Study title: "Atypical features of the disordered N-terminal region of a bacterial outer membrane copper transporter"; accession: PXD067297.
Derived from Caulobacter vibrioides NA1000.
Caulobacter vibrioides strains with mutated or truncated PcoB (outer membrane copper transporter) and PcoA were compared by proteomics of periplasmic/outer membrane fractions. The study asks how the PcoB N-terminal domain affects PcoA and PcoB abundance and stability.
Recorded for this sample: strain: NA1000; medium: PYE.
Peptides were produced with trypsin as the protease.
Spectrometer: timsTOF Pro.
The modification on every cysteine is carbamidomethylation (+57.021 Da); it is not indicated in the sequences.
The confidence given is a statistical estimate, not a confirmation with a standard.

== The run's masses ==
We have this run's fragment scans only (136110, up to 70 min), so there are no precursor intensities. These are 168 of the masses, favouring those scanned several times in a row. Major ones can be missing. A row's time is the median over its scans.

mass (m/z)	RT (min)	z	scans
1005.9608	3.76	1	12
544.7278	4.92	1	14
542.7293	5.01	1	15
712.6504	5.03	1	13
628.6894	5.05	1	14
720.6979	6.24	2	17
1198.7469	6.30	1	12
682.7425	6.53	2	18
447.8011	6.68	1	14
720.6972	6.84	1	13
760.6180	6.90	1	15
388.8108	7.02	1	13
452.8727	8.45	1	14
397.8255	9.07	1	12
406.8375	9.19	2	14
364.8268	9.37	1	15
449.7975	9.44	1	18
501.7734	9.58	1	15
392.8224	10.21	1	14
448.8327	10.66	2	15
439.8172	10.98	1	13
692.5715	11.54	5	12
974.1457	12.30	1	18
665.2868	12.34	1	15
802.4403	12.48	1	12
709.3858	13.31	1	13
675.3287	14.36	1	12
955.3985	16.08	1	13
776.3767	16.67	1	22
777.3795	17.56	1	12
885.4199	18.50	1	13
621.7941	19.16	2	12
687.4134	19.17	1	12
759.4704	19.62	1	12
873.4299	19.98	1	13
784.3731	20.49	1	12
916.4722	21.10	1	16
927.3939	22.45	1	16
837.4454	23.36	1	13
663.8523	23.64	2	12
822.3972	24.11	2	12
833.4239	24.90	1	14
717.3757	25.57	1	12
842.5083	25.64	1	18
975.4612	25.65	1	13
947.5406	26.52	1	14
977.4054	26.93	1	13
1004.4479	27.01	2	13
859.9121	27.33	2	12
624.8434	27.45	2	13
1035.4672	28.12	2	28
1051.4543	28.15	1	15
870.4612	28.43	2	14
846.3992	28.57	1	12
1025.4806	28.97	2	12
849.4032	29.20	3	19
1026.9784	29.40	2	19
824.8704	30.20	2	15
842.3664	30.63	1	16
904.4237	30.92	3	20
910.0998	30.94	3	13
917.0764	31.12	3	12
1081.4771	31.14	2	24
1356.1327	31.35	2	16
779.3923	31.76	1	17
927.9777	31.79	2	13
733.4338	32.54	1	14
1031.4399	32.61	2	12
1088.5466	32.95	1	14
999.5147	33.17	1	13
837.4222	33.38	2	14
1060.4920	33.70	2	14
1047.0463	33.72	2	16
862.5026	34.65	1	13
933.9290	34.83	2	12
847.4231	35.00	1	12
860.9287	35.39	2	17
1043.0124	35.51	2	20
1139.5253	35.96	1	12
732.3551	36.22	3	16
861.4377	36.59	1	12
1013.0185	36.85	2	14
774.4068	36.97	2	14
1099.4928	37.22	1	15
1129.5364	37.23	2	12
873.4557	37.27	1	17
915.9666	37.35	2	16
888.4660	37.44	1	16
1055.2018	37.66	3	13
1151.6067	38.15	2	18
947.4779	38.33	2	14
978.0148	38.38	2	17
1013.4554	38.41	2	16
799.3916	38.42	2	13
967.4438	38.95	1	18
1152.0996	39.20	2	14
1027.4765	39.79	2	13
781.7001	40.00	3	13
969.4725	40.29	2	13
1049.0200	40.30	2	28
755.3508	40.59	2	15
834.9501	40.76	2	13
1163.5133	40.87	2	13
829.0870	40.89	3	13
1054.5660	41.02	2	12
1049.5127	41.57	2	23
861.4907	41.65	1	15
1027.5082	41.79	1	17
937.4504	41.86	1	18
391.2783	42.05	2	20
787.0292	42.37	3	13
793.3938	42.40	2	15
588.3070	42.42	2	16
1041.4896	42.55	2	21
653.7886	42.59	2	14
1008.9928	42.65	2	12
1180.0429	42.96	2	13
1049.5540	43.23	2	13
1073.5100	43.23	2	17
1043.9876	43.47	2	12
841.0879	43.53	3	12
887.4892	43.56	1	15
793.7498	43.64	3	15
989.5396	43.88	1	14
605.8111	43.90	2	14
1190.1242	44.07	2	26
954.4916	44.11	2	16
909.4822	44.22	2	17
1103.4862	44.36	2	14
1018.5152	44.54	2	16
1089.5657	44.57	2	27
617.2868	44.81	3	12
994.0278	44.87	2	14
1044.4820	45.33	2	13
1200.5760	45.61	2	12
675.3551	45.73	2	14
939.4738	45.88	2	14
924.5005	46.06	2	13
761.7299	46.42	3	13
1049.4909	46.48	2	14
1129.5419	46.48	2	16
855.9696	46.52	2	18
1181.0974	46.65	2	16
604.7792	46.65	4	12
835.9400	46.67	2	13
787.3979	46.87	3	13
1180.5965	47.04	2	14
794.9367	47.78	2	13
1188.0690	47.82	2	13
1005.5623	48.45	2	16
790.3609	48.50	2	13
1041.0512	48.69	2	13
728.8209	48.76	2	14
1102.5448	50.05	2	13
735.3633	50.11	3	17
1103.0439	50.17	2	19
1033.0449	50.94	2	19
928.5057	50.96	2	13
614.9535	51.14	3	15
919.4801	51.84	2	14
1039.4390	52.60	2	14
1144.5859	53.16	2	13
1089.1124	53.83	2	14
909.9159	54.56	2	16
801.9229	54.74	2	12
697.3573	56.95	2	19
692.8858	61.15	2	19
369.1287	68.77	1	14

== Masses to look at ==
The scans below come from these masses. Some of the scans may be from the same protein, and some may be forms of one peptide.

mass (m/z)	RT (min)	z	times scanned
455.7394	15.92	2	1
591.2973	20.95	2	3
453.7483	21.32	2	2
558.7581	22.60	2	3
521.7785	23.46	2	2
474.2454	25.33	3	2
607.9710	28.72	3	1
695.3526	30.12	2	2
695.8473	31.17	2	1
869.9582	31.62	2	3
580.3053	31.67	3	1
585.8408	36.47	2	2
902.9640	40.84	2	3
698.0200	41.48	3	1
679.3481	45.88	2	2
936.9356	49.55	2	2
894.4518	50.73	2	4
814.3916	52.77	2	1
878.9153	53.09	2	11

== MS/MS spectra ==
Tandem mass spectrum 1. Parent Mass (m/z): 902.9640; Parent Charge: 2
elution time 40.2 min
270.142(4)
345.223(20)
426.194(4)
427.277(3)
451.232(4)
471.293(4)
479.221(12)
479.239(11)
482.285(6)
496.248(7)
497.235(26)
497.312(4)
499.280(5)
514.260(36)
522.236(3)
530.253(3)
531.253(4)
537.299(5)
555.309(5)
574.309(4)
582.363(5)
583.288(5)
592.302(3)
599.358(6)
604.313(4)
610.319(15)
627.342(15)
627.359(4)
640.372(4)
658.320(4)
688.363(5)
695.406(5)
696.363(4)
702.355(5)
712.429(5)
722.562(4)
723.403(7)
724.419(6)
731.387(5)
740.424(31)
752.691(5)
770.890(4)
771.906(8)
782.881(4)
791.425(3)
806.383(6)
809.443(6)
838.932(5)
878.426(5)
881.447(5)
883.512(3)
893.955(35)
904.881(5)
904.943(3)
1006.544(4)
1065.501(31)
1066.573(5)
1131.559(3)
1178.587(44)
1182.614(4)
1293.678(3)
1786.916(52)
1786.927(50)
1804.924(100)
Leading candidate: QLGGSAIISTASDMQLGR, high
From: Ornithine carbamoyltransferase (argF, Q9A653)
Explained peaks: 345.223 y3 | 426.194 b5-NH3 | 496.248 b6-H2O | 497.235 b6-NH3 | 514.260 b6 | 604.313 y5 | 610.319 b7-NH3 | 627.342 b7 | 712.429 a8 | 723.403 b8-NH3 | 740.424 b8 | 806.383 y7 | 809.443 b9-H2O | 838.932 y17^2+ | 893.955 p-H2O^2+ | 1065.501 y10 | 1178.587 y11 | 1804.924 p

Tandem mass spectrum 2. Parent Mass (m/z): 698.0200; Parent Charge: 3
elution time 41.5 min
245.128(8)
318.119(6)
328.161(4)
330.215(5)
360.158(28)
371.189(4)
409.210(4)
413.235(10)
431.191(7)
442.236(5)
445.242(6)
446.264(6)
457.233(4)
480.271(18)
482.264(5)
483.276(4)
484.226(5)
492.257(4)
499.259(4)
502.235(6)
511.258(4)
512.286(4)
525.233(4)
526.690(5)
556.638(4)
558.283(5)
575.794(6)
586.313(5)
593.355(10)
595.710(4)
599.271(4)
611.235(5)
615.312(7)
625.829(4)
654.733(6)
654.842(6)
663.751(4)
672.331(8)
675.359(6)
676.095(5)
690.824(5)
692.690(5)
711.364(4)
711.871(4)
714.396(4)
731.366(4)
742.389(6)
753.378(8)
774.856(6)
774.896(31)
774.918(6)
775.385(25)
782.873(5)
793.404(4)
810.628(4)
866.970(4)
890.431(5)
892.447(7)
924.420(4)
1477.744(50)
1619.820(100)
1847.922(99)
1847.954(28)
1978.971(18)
Leading candidate: LMDLAAGNGVFLHCLPAHR, very high
From: Ornithine carbamoyltransferase (argF, Q9A653)
Explained peaks: 245.128 b2 | 328.161 internal GNGV | 360.158 b3 | 371.189 internal DLAA | 431.191 internal MDLA | 480.271 y4 | 575.794 y9^2+ | 593.355 y5 | 615.312 b6 | 672.331 b7 | 753.378 y6 | 774.896 y14^2+ | 866.970 y16^2+ | 890.431 y7 | 1477.744 y13 | 1619.820 y15 | 1847.922 y17 | 1978.971 y18

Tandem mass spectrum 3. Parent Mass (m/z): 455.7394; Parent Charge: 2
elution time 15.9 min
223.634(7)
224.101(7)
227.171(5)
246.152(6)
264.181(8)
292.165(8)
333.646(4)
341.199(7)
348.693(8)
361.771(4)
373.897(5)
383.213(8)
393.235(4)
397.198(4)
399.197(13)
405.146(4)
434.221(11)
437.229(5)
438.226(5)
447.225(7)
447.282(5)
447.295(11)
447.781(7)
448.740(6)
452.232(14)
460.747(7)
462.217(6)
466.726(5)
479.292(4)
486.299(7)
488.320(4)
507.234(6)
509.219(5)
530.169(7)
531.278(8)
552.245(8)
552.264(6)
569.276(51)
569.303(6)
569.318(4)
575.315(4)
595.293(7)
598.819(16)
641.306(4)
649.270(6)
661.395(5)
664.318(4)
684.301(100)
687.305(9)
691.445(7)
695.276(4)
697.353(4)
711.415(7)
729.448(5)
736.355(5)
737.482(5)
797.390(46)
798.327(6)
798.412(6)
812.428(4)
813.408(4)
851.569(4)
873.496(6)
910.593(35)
Leading candidate: LLDDAHAR, very high
From: Ornithine carbamoyltransferase (argF, Q9A653)
Explained peaks: 227.171 b2 | 246.152 y2 | 333.646 y6-H2O^2+ | 383.213 y3 | 399.197 y7^2+ | 437.229 y4-NH3 | 447.225 p-NH3^2+ | 552.245 y5-NH3 | 569.276 y5 | 684.301 y6 | 736.355 b7 | 797.390 y7

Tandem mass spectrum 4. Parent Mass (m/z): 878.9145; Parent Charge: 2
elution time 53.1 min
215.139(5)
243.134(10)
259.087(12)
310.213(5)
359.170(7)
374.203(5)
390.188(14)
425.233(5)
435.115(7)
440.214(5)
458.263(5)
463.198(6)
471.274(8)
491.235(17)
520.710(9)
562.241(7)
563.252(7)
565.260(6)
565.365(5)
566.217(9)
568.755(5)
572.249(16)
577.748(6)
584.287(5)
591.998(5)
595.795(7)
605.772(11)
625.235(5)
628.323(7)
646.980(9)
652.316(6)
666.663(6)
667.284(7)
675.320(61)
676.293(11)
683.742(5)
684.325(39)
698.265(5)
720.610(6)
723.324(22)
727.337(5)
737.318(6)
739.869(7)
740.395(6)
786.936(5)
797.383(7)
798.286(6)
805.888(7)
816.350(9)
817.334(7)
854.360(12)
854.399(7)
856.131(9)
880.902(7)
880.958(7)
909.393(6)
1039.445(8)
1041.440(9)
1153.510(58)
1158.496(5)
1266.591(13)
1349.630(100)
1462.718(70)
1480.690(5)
Leading candidate: SHPCQIMADILTIEE, very high
From: Ornithine carbamoyltransferase (argF, Q9A653)
Explained peaks: 215.139 internal LT | 243.134 internal IE | 390.188 y3 | 463.198 b8^2+ | 491.235 y4 | 520.710 b9^2+ | 675.320 b12-H2O^2+ | 684.325 b12^2+ | 723.324 b6 | 854.360 b7 | 1153.510 b10 | 1266.591 b11 | 1349.630 b12-H2O | 1462.718 b13-H2O

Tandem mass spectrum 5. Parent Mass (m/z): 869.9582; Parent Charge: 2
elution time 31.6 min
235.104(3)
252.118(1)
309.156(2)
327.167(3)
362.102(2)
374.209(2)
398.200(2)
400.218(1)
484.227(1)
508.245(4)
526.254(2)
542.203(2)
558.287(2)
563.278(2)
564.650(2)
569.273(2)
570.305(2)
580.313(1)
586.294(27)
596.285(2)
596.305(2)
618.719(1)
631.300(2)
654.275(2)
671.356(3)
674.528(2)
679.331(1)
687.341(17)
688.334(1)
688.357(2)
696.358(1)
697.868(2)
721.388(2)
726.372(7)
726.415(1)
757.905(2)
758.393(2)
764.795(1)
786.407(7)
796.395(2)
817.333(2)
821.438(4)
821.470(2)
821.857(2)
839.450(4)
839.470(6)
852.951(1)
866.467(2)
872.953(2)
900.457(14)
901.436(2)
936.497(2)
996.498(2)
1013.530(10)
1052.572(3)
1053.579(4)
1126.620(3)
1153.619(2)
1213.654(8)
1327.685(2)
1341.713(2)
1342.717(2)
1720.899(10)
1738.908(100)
Leading candidate: GPATAQSLINVTPDAQR, very high
From: Fructokinase (CCNA_03849, A0A0H3CE85)
Explained peaks: 309.156 b4-H2O | 327.167 b4 | 374.209 y3 | 398.200 b5 | 400.218 internal AQSL | 508.245 b6-H2O | 526.254 b6 | 569.273 y5-NH3 | 586.294 y5 | 671.356 y12^2+ | 687.341 y6 | 697.868 y13-H2O^2+ | 726.372 b8 | 786.407 y7 | 821.438 b9-H2O | 839.470 b9 | 900.457 y8 | 996.498 y9-NH3 | 1013.530 y9 | 1052.572 b11 | 1126.620 y10 | 1153.619 b12 | 1213.654 y11 | 1341.713 y12 | 1342.717 y12 isotope | 1738.908 p

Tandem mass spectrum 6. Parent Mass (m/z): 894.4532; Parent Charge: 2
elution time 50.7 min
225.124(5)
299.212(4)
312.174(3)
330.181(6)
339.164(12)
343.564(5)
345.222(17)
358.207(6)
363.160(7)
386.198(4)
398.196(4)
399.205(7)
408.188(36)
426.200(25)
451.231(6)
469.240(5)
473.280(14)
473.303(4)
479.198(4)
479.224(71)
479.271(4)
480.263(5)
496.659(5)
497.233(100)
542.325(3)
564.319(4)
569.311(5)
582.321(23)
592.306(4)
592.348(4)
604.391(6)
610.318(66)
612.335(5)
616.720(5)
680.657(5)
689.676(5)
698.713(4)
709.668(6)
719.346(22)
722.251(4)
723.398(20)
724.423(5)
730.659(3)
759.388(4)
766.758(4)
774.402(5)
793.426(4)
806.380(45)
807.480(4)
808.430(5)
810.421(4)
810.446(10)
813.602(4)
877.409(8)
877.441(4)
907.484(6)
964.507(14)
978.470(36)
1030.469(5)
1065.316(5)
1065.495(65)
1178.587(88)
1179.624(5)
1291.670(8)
Against scan 1, this peptide measures about 17.02 Da lighter. Shared peaks include that scan's y3, y7, y10 and y11. Moved by the same mass: scan 1's b6 to 497.233, b7 to 610.318, b8 to 723.398.
Leading candidate: (pyro)-QLGGSAIISTASDMQLGR, very high
From: Ornithine carbamoyltransferase (argF, Q9A653)
Explained peaks: 225.124 b2 | 339.164 b4 | 345.222 y3 | 408.188 b5-H2O | 426.200 b5 | 469.240 a6 | 473.280 y4 | 479.224 b6-H2O | 497.233 b6 | 582.321 a7 | 592.306 b7-H2O | 610.318 b7 | 719.346 y6 | 723.398 b8 | 806.380 y7 | 810.446 b9 | 877.409 y8 | 964.507 b11-H2O | 978.470 y9 | 1065.495 y10 | 1178.587 y11 | 1291.670 y12

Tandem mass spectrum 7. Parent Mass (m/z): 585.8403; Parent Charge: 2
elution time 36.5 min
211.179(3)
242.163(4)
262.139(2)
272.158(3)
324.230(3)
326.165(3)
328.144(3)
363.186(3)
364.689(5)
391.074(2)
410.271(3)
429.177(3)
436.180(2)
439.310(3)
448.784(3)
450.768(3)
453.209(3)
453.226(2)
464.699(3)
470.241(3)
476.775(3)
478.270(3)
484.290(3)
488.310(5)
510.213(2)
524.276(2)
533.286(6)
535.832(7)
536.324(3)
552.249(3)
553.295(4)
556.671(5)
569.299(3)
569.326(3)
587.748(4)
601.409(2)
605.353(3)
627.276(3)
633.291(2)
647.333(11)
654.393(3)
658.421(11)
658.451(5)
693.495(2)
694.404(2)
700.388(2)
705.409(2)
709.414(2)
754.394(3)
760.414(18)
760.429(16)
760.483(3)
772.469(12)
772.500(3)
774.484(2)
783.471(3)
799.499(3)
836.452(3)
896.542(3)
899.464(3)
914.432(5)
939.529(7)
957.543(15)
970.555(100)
Leading candidate: TVPIINGLTDK, very high
From: Ornithine carbamoyltransferase (argF, Q9A653)
Explained peaks: 262.139 y2 | 272.158 internal GLT | 363.186 y3 | 476.775 y9-H2O^2+ | 533.286 y5 | 647.333 y6 | 760.414 y7 | 970.555 y9

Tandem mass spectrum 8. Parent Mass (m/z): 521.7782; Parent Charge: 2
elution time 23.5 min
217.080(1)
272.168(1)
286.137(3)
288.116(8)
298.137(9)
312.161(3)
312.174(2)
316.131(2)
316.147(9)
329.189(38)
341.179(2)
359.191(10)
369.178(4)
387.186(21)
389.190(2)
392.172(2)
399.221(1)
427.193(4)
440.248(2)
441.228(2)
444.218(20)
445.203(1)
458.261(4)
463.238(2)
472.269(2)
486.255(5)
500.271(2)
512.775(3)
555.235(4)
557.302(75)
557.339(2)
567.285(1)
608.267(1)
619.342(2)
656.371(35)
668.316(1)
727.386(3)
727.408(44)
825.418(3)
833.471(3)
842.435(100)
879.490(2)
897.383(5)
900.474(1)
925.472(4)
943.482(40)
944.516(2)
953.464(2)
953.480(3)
Leading candidate: VTDAVLDGPR, very high
From: Ornithine carbamoyltransferase (argF, Q9A653)
Explained peaks: 217.080 internal TD | 272.168 y2 | 286.137 internal DAV | 288.116 internal TDA | 298.137 b3-H2O | 316.147 b3 | 329.189 y3 | 359.191 a4 | 369.178 b4-H2O | 387.186 b4 | 399.221 internal DAVL | 427.193 y4-NH3 | 444.218 y4 | 458.261 a5 | 463.238 y9-H2O^2+ | 486.255 b5 | 512.775 p-H2O^2+ | 557.302 y5 | 656.371 y6 | 727.408 y7 | 842.435 y8 | 925.472 y9-H2O | 943.482 y9

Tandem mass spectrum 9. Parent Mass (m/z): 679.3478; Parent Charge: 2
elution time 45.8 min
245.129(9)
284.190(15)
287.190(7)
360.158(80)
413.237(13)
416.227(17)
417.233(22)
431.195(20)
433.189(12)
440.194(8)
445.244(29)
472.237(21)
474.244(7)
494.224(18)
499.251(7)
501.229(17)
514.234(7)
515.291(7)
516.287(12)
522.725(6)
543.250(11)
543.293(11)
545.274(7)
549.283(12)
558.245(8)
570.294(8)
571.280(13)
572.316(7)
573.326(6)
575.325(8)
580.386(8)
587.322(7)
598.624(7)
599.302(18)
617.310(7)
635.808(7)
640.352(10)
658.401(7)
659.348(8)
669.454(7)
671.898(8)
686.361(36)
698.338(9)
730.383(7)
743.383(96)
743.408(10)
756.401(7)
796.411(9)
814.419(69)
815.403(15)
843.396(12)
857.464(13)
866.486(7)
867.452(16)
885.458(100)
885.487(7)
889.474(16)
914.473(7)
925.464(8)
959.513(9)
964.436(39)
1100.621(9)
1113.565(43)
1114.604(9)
Compared with scan 2, this peptide measures about 734.36 Da lighter. Shared peaks include that scan's b2 and b3. Shifted by that mass: scan 2's y13 to 743.383 (y7 here), y15 to 885.458 (y9 here), y17 to 1113.565 (y11 here).
Leading candidate: LMDLAAGNGVFLH, very high
From: Ornithine carbamoyltransferase (argF, Q9A653)
Explained peaks: 245.129 b2 | 360.158 b3 | 416.227 y3 | 431.195 internal MDLA | 515.291 y4 | 572.316 y5 | 686.361 y6 | 743.383 y7 | 814.419 y8 | 815.403 a9 | 843.396 b9 | 885.458 y9 | 1113.565 y11

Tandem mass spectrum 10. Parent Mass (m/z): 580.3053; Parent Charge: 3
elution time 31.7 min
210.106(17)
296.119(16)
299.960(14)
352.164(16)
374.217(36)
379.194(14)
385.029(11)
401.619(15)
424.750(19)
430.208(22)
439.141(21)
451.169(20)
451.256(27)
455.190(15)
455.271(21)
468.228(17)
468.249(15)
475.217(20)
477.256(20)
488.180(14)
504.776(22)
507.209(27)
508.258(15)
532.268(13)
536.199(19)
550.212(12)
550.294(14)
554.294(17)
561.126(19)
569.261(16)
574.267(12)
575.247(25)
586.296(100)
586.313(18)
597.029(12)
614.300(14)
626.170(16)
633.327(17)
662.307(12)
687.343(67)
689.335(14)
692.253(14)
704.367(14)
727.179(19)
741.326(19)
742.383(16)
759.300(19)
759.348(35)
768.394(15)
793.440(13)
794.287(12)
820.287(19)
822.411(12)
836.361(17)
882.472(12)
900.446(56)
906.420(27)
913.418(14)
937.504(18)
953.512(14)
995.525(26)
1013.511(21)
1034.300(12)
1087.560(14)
The same neutral mass as scan 5, in a different charge state and at about the same time. Shared peaks include that scan's y3, y5, y6 and y8.
Leading candidate: GPATAQSLINVTPDAQR, high
From: Fructokinase (CCNA_03849, A0A0H3CE85)
Explained peaks: 374.217 y3 | 508.258 b6-H2O | 569.261 y5-NH3 | 586.296 y5 | 687.343 y6 | 768.394 y7-H2O | 900.446 y8 | 953.512 b10 | 995.525 y9-H2O

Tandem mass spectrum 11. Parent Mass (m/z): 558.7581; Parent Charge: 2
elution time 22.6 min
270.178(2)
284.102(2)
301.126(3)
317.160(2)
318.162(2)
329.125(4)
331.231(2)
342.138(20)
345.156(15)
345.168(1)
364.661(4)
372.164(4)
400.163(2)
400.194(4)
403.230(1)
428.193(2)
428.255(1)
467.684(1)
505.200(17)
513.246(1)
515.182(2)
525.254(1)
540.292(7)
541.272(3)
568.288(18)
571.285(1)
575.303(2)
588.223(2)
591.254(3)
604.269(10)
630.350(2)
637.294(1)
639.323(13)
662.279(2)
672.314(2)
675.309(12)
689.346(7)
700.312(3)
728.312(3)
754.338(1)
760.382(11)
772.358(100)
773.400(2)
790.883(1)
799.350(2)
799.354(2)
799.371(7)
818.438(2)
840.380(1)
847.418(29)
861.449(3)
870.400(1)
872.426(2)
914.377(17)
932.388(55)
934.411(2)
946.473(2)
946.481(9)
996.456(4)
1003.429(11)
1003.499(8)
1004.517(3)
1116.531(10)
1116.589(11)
Leading candidate: IACPAVYHAD, very high
From: Ornithine carbamoyltransferase (argF, Q9A653)
Explained peaks: 301.126 internal YH | 317.160 a3 | 329.125 internal ACP | 342.138 y3 | 345.156 b3 | 372.164 internal YHA | 400.163 internal ACPA | 400.194 internal VYH | 428.193 internal CPAV | 505.200 y4 | 513.246 b5 | 568.288 internal PAVYH | 604.269 y5 | 639.323 internal PAVYHA | 675.309 y6 | 754.338 y7-H2O | 772.358 y7 | 914.377 y8-H2O | 932.388 y8 | 1003.429 y9

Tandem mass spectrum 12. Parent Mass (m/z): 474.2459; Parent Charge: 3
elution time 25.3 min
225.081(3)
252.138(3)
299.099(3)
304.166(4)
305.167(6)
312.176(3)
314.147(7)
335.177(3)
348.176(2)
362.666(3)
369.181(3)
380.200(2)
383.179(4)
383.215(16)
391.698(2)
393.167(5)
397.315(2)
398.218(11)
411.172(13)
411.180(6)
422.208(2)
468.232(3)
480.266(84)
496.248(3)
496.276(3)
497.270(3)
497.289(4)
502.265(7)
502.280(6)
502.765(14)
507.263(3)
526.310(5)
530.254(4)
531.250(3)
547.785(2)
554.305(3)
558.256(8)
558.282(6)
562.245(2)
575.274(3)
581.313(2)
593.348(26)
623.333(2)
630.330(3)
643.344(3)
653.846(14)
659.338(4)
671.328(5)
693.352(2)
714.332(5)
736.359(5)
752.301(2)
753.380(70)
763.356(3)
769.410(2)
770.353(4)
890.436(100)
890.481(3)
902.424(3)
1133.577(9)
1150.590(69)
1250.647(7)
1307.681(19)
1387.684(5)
Against scan 2, this peptide measures about 671.32 Da lighter. The peaks in common include scan 2's y4, y5, y6 and y7.
Leading candidate: NGVFLHCLPAHR, very high
From: Ornithine carbamoyltransferase (argF, Q9A653)
Explained peaks: 304.166 internal GVF | 312.176 y2 | 383.215 y3 | 398.218 internal FLH | 411.180 internal LHC | 480.266 y4 | 497.289 internal VFLH | 502.265 y8^2+ | 593.348 y5 | 653.846 y11^2+ | 736.359 y6-NH3 | 753.380 y6 | 890.436 y7 | 1133.577 y9-NH3 | 1150.590 y9

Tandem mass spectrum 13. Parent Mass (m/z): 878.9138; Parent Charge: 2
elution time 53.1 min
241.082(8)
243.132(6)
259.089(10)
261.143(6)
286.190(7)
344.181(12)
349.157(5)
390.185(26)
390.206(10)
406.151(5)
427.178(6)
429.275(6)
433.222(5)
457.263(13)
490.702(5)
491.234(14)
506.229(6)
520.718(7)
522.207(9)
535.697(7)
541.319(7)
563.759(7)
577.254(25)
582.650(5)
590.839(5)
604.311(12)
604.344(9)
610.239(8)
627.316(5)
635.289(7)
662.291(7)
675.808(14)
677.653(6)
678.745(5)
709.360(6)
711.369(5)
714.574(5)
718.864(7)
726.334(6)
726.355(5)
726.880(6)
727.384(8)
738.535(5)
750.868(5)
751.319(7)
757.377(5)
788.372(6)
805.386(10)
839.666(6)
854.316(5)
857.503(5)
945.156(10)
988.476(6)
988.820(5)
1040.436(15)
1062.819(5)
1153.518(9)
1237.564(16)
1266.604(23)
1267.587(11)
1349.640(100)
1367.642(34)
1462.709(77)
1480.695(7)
Same precursor as scan 4 and at about the same time. Shared peaks include scan 4's b9^2+, b10, b11, y3 and y4.
Leading candidate: SHPCQIMADILTIEE, high
From: Ornithine carbamoyltransferase (argF, Q9A653)
Explained peaks: 243.132 internal IE | 259.089 y2-H2O | 344.181 internal TIE | 390.185 y3 | 457.263 internal LTIE | 491.234 y4 | 520.718 b9^2+ | 577.254 b10^2+ | 604.311 y5 | 610.239 b5 | 675.808 b12-NH3^2+ | 805.386 b14^2+ | 1040.436 b9 | 1153.518 b10 | 1266.604 b11 | 1349.640 b12-H2O | 1367.642 b12 | 1462.709 b13-H2O

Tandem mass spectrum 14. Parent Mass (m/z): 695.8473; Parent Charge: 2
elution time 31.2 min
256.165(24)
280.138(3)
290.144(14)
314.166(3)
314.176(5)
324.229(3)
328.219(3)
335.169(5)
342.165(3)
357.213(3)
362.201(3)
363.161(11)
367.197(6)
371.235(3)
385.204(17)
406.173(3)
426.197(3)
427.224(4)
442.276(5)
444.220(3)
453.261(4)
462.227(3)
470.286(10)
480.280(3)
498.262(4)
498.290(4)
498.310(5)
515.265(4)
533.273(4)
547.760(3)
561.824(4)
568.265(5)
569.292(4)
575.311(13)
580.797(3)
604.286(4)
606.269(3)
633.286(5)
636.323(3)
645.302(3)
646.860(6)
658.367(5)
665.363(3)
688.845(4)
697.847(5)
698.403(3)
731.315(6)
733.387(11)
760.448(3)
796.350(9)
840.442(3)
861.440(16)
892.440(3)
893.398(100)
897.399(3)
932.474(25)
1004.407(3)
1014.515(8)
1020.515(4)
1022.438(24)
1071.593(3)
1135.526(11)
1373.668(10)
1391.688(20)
Leading candidate: LAALEPYQ(deam)VDDR, high
From: Ornithine carbamoyltransferase (argF, Q9A653)
Explained peaks: 256.165 b3 | 290.144 y2 | 385.204 internal AALE | 480.280 b5-H2O | 498.290 b5 | 568.265 y9^2+ | 633.286 y5 | 796.350 y6 | 893.398 y7 | 1022.438 y8 | 1135.526 y9

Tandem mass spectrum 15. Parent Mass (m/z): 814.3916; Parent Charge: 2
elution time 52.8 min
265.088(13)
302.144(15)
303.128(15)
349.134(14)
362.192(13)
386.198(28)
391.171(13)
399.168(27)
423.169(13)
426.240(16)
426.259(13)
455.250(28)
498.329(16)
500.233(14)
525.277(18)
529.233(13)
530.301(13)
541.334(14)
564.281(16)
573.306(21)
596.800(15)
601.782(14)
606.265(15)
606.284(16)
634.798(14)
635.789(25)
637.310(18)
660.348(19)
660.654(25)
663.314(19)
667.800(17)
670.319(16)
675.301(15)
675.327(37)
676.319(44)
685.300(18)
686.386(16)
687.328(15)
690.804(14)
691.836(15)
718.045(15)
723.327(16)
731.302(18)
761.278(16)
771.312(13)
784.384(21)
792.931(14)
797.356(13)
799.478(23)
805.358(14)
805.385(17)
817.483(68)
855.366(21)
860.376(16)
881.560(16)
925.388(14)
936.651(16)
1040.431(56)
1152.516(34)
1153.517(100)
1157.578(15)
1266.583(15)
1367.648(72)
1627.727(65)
Against scan 13, the neutral mass is about 129.04 Da lighter. The peaks in common include scan 13's b9, b10 and b12. Shifted by that mass: scan 13's y4 to 362.192 (y3 here).
Leading candidate: SHPCQIMADILTIE, high
From: Ornithine carbamoyltransferase (argF, Q9A653)
Explained peaks: 362.192 y3 | 675.327 b12-H2O^2+ | 723.327 b6 | 805.385 p-H2O^2+ | 1040.431 b9 | 1153.517 b10 | 1367.648 b12

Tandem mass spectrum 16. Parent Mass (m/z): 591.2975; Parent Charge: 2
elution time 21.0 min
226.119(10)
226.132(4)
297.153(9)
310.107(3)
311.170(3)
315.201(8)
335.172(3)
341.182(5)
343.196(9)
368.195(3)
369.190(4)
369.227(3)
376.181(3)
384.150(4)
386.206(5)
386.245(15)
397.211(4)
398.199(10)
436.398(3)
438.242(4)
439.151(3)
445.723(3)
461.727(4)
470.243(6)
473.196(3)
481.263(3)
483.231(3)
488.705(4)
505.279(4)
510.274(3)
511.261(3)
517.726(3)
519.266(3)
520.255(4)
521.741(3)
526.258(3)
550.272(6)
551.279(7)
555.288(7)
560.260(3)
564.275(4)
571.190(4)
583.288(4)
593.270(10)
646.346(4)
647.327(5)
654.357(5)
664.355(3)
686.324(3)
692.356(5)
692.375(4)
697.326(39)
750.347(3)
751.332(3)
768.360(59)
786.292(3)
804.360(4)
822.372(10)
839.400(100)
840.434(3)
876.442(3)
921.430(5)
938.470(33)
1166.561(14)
Leading candidate: GSVVAANGQLHE, very high
From: Fructokinase (CCNA_03849, A0A0H3CE85)
Explained peaks: 226.119 b3-H2O | 315.201 a4 | 343.196 b4 | 398.199 y3 | 510.274 y10-H2O^2+ | 519.266 y10^2+ | 526.258 y4 | 583.288 y5 | 697.326 y6 | 750.347 y7-H2O | 751.332 y7-NH3 | 768.360 y7 | 822.372 y8-NH3 | 839.400 y8 | 921.430 y9-NH3 | 938.470 y9

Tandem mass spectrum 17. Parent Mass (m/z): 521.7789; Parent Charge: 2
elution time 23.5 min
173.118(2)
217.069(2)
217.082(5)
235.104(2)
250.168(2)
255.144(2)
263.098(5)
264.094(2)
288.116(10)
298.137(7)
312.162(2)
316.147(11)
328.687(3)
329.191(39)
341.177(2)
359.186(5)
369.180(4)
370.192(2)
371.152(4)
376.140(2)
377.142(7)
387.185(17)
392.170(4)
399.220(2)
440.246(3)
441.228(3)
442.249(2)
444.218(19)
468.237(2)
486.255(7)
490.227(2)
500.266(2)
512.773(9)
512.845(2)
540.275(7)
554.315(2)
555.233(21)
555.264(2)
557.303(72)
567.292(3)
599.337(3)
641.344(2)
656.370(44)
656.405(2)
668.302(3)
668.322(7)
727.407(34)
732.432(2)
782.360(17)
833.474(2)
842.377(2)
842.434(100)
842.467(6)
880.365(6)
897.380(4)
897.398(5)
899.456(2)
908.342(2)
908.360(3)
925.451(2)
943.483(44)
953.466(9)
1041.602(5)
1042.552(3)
The same precursor as scan 8 and at about the same time. Recurring here: that scan's b5, y3, y4, y5, y6, y7, y8 and y9.
Leading candidate: VTDAVLDGPR, very high
From: Ornithine carbamoyltransferase (argF, Q9A653)
Explained peaks: 217.082 internal TD | 255.144 y2-NH3 | 288.116 internal TDA | 298.137 b3-H2O | 312.162 y3-NH3 | 316.147 b3 | 328.687 y6^2+ | 329.191 y3 | 369.180 b4-H2O | 387.185 b4 | 399.220 internal DAVL | 444.218 y4 | 486.255 b5 | 512.773 p-H2O^2+ | 540.275 y5-NH3 | 557.303 y5 | 599.337 b6 | 656.370 y6 | 727.407 y7 | 842.434 y8 | 943.483 y9 | 1042.552 p

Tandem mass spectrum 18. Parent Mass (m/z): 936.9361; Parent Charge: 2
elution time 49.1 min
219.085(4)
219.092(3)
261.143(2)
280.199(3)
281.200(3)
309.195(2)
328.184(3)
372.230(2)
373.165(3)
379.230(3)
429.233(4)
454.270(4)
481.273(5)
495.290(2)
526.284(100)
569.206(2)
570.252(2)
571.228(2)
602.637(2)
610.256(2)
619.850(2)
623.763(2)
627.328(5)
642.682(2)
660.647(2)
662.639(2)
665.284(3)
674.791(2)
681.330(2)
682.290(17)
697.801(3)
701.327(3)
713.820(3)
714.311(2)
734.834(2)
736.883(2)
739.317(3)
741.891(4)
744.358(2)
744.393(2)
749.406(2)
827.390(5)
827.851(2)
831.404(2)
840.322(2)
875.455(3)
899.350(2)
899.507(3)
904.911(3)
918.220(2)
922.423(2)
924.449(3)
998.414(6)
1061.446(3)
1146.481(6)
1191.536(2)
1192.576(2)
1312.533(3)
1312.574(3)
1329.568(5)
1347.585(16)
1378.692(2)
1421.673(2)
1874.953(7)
Leading candidate: HDMNAIGCVFTTPPLAE, very high
From: Fructokinase (CCNA_03849, A0A0H3CE85)
Explained peaks: 379.230 internal PPLA | 429.233 y4 | 526.284 y5 | 569.206 b5 | 623.763 b11^2+ | 627.328 y6 | 665.284 b6-NH3 | 682.290 b6 | 713.820 b13-H2O^2+ | 714.311 b13-NH3^2+ | 739.317 b7 | 875.455 y8 | 899.350 b8 | 998.414 b9 | 1329.568 b12-H2O | 1347.585 b12

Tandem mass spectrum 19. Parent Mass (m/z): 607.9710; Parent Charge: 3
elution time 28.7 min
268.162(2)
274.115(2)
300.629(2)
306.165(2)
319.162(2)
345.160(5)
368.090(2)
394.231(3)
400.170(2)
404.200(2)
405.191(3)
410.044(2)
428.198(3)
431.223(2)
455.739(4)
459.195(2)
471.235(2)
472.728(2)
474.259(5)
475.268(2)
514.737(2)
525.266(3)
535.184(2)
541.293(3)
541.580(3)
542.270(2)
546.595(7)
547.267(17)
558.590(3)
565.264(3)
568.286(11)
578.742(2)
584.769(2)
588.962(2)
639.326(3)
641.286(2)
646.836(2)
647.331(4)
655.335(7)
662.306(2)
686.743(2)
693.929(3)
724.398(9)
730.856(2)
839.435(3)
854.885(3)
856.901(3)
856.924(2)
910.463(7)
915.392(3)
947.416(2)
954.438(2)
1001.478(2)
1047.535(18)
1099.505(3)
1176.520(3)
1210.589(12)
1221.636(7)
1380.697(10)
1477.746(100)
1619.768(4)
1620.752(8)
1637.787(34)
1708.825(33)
Compared with scan 11, the neutral mass is about 705.39 Da heavier. Shared peaks include that scan's b3. Moved by the same mass: that scan's y3 to 1047.535 (y9 here), y4 to 1210.589 (y10 here), y6 to 1380.697 (y12 here), y7 to 1477.746 (y13 here), y8 to 1637.787 (y14 here).
Leading candidate: IACPAVYHADLHDLAR, very high
From: Ornithine carbamoyltransferase (argF, Q9A653)
Explained peaks: 268.162 internal PAV | 306.165 y5^2+ | 345.160 b3 | 455.739 y8^2+ | 471.235 internal AVYH | 474.259 y4 | 546.595 y14^3+ | 568.286 internal PAVYH | 639.326 internal PAVYHA | 646.836 y11-NH3^2+ | 655.335 y11^2+ | 724.398 y6 | 730.856 y13-NH3^2+ | 839.435 y7 | 910.463 y8 | 1047.535 y9 | 1210.589 y10 | 1380.697 y12 | 1477.746 y13 | 1619.768 y14-H2O | 1620.752 y14-NH3 | 1637.787 y14 | 1708.825 y15

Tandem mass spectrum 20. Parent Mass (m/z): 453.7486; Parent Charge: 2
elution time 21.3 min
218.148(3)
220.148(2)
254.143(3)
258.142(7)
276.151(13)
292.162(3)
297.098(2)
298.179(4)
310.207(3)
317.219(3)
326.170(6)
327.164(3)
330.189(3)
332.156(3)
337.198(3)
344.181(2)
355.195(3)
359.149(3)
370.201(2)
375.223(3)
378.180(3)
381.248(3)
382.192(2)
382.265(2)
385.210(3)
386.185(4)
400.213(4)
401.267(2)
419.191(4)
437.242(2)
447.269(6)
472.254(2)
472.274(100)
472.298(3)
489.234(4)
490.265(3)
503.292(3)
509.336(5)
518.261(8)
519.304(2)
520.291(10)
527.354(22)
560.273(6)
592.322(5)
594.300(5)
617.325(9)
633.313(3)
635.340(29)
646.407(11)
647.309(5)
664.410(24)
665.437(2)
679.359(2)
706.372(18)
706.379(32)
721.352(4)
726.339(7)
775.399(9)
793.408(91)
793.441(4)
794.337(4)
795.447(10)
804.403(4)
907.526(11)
Leading candidate: ISAYPVEK, very high
From: Fructokinase (CCNA_03849, A0A0H3CE85)
Explained peaks: 258.142 y2-H2O | 276.151 y2 | 326.170 internal PVE | 375.223 y3 | 419.191 internal SAYP | 472.274 y4 | 489.234 internal YPVE | 617.325 y5-H2O | 635.340 y5 | 706.379 y6 | 775.399 y7-H2O | 793.408 y7

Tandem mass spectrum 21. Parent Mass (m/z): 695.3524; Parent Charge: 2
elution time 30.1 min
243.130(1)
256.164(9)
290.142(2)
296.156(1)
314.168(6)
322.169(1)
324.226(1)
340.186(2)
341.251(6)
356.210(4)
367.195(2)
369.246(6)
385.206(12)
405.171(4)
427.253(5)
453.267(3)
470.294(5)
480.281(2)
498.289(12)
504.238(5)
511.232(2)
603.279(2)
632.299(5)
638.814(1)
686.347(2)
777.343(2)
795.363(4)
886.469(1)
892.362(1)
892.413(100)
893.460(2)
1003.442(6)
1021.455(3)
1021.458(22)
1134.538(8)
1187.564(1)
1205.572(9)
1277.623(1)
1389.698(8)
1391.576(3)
Relative to scan 14, this peptide measures about 0.99 Da lighter. Recurring here: scan 14's b3, b5 and y2. Shifted by that mass: that scan's y5 to 632.299, y6 to 795.363, y7 to 892.413, y8 to 1021.458, y9 to 1134.538.
Leading candidate: LAALEPYQVDDR, very high
From: Ornithine carbamoyltransferase (argF, Q9A653)
Explained peaks: 256.164 b3 | 290.142 y2 | 314.168 internal ALE | 340.186 internal LEP | 341.251 a4 | 369.246 b4 | 385.206 internal AALE | 405.171 y3 | 470.294 a5 | 480.281 b5-H2O | 498.289 b5 | 504.238 y4 | 511.232 y8^2+ | 603.279 internal PYQVD | 632.299 y5 | 638.814 y11^2+ | 686.347 p-H2O^2+ | 777.343 y6-H2O | 795.363 y6 | 886.469 b8 | 892.413 y7 | 1003.442 y8-H2O | 1021.458 y8 | 1134.538 y9 | 1187.564 y10-H2O | 1205.572 y10 | 1389.698 p

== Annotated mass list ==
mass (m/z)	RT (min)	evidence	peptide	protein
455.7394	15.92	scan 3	LLDDAHAR	argF
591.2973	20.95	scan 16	GSVVAANGQLHE	Fructokinase (A0A0H3CE85)
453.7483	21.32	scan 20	ISAYPVEK	Fructokinase (A0A0H3CE85)
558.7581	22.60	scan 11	IACPAVYHAD	argF
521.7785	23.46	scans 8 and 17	VTDAVLDGPR	argF
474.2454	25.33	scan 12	NGVFLHCLPAHR	argF
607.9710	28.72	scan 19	IACPAVYHADLHDLAR	argF
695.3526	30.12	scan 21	LAALEPYQVDDR	argF
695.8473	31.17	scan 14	LAALEPYQ(deam)VDDR	argF
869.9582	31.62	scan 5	GPATAQSLINVTPDAQR	Fructokinase (A0A0H3CE85)
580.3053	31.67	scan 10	GPATAQSLINVTPDAQR	Fructokinase (A0A0H3CE85)
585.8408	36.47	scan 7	TVPIINGLTDK	argF
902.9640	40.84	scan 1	QLGGSAIISTASDMQLGR	argF
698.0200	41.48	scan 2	LMDLAAGNGVFLHCLPAHR	argF
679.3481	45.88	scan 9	LMDLAAGNGVFLH	argF
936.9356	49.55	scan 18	HDMNAIGCVFTTPPLAE	Fructokinase (A0A0H3CE85)
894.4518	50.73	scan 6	(pyro)-QLGGSAIISTASDMQLGR	argF
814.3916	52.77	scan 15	SHPCQIMADILTIE	argF
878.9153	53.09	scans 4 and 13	SHPCQIMADILTIEE	argF

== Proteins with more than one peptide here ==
- Scans 1, 2, 3, 4, 6, 7, 8, 9, 11, 12, 13, 14, 15, 17, 19 and 21: 12 peptides of Ornithine carbamoyltransferase (argF, Q9A653). These scans cover residues 21-28, 72-89, 125-150, 186-201, 242-272 and 276-285 of its 311 residues.
- Scans 5, 10, 16, 18 and 20: 4 peptides of Fructokinase (CCNA_03849, A0A0H3CE85). These scans cover residues 93-126 and 250-269 of its 329 residues.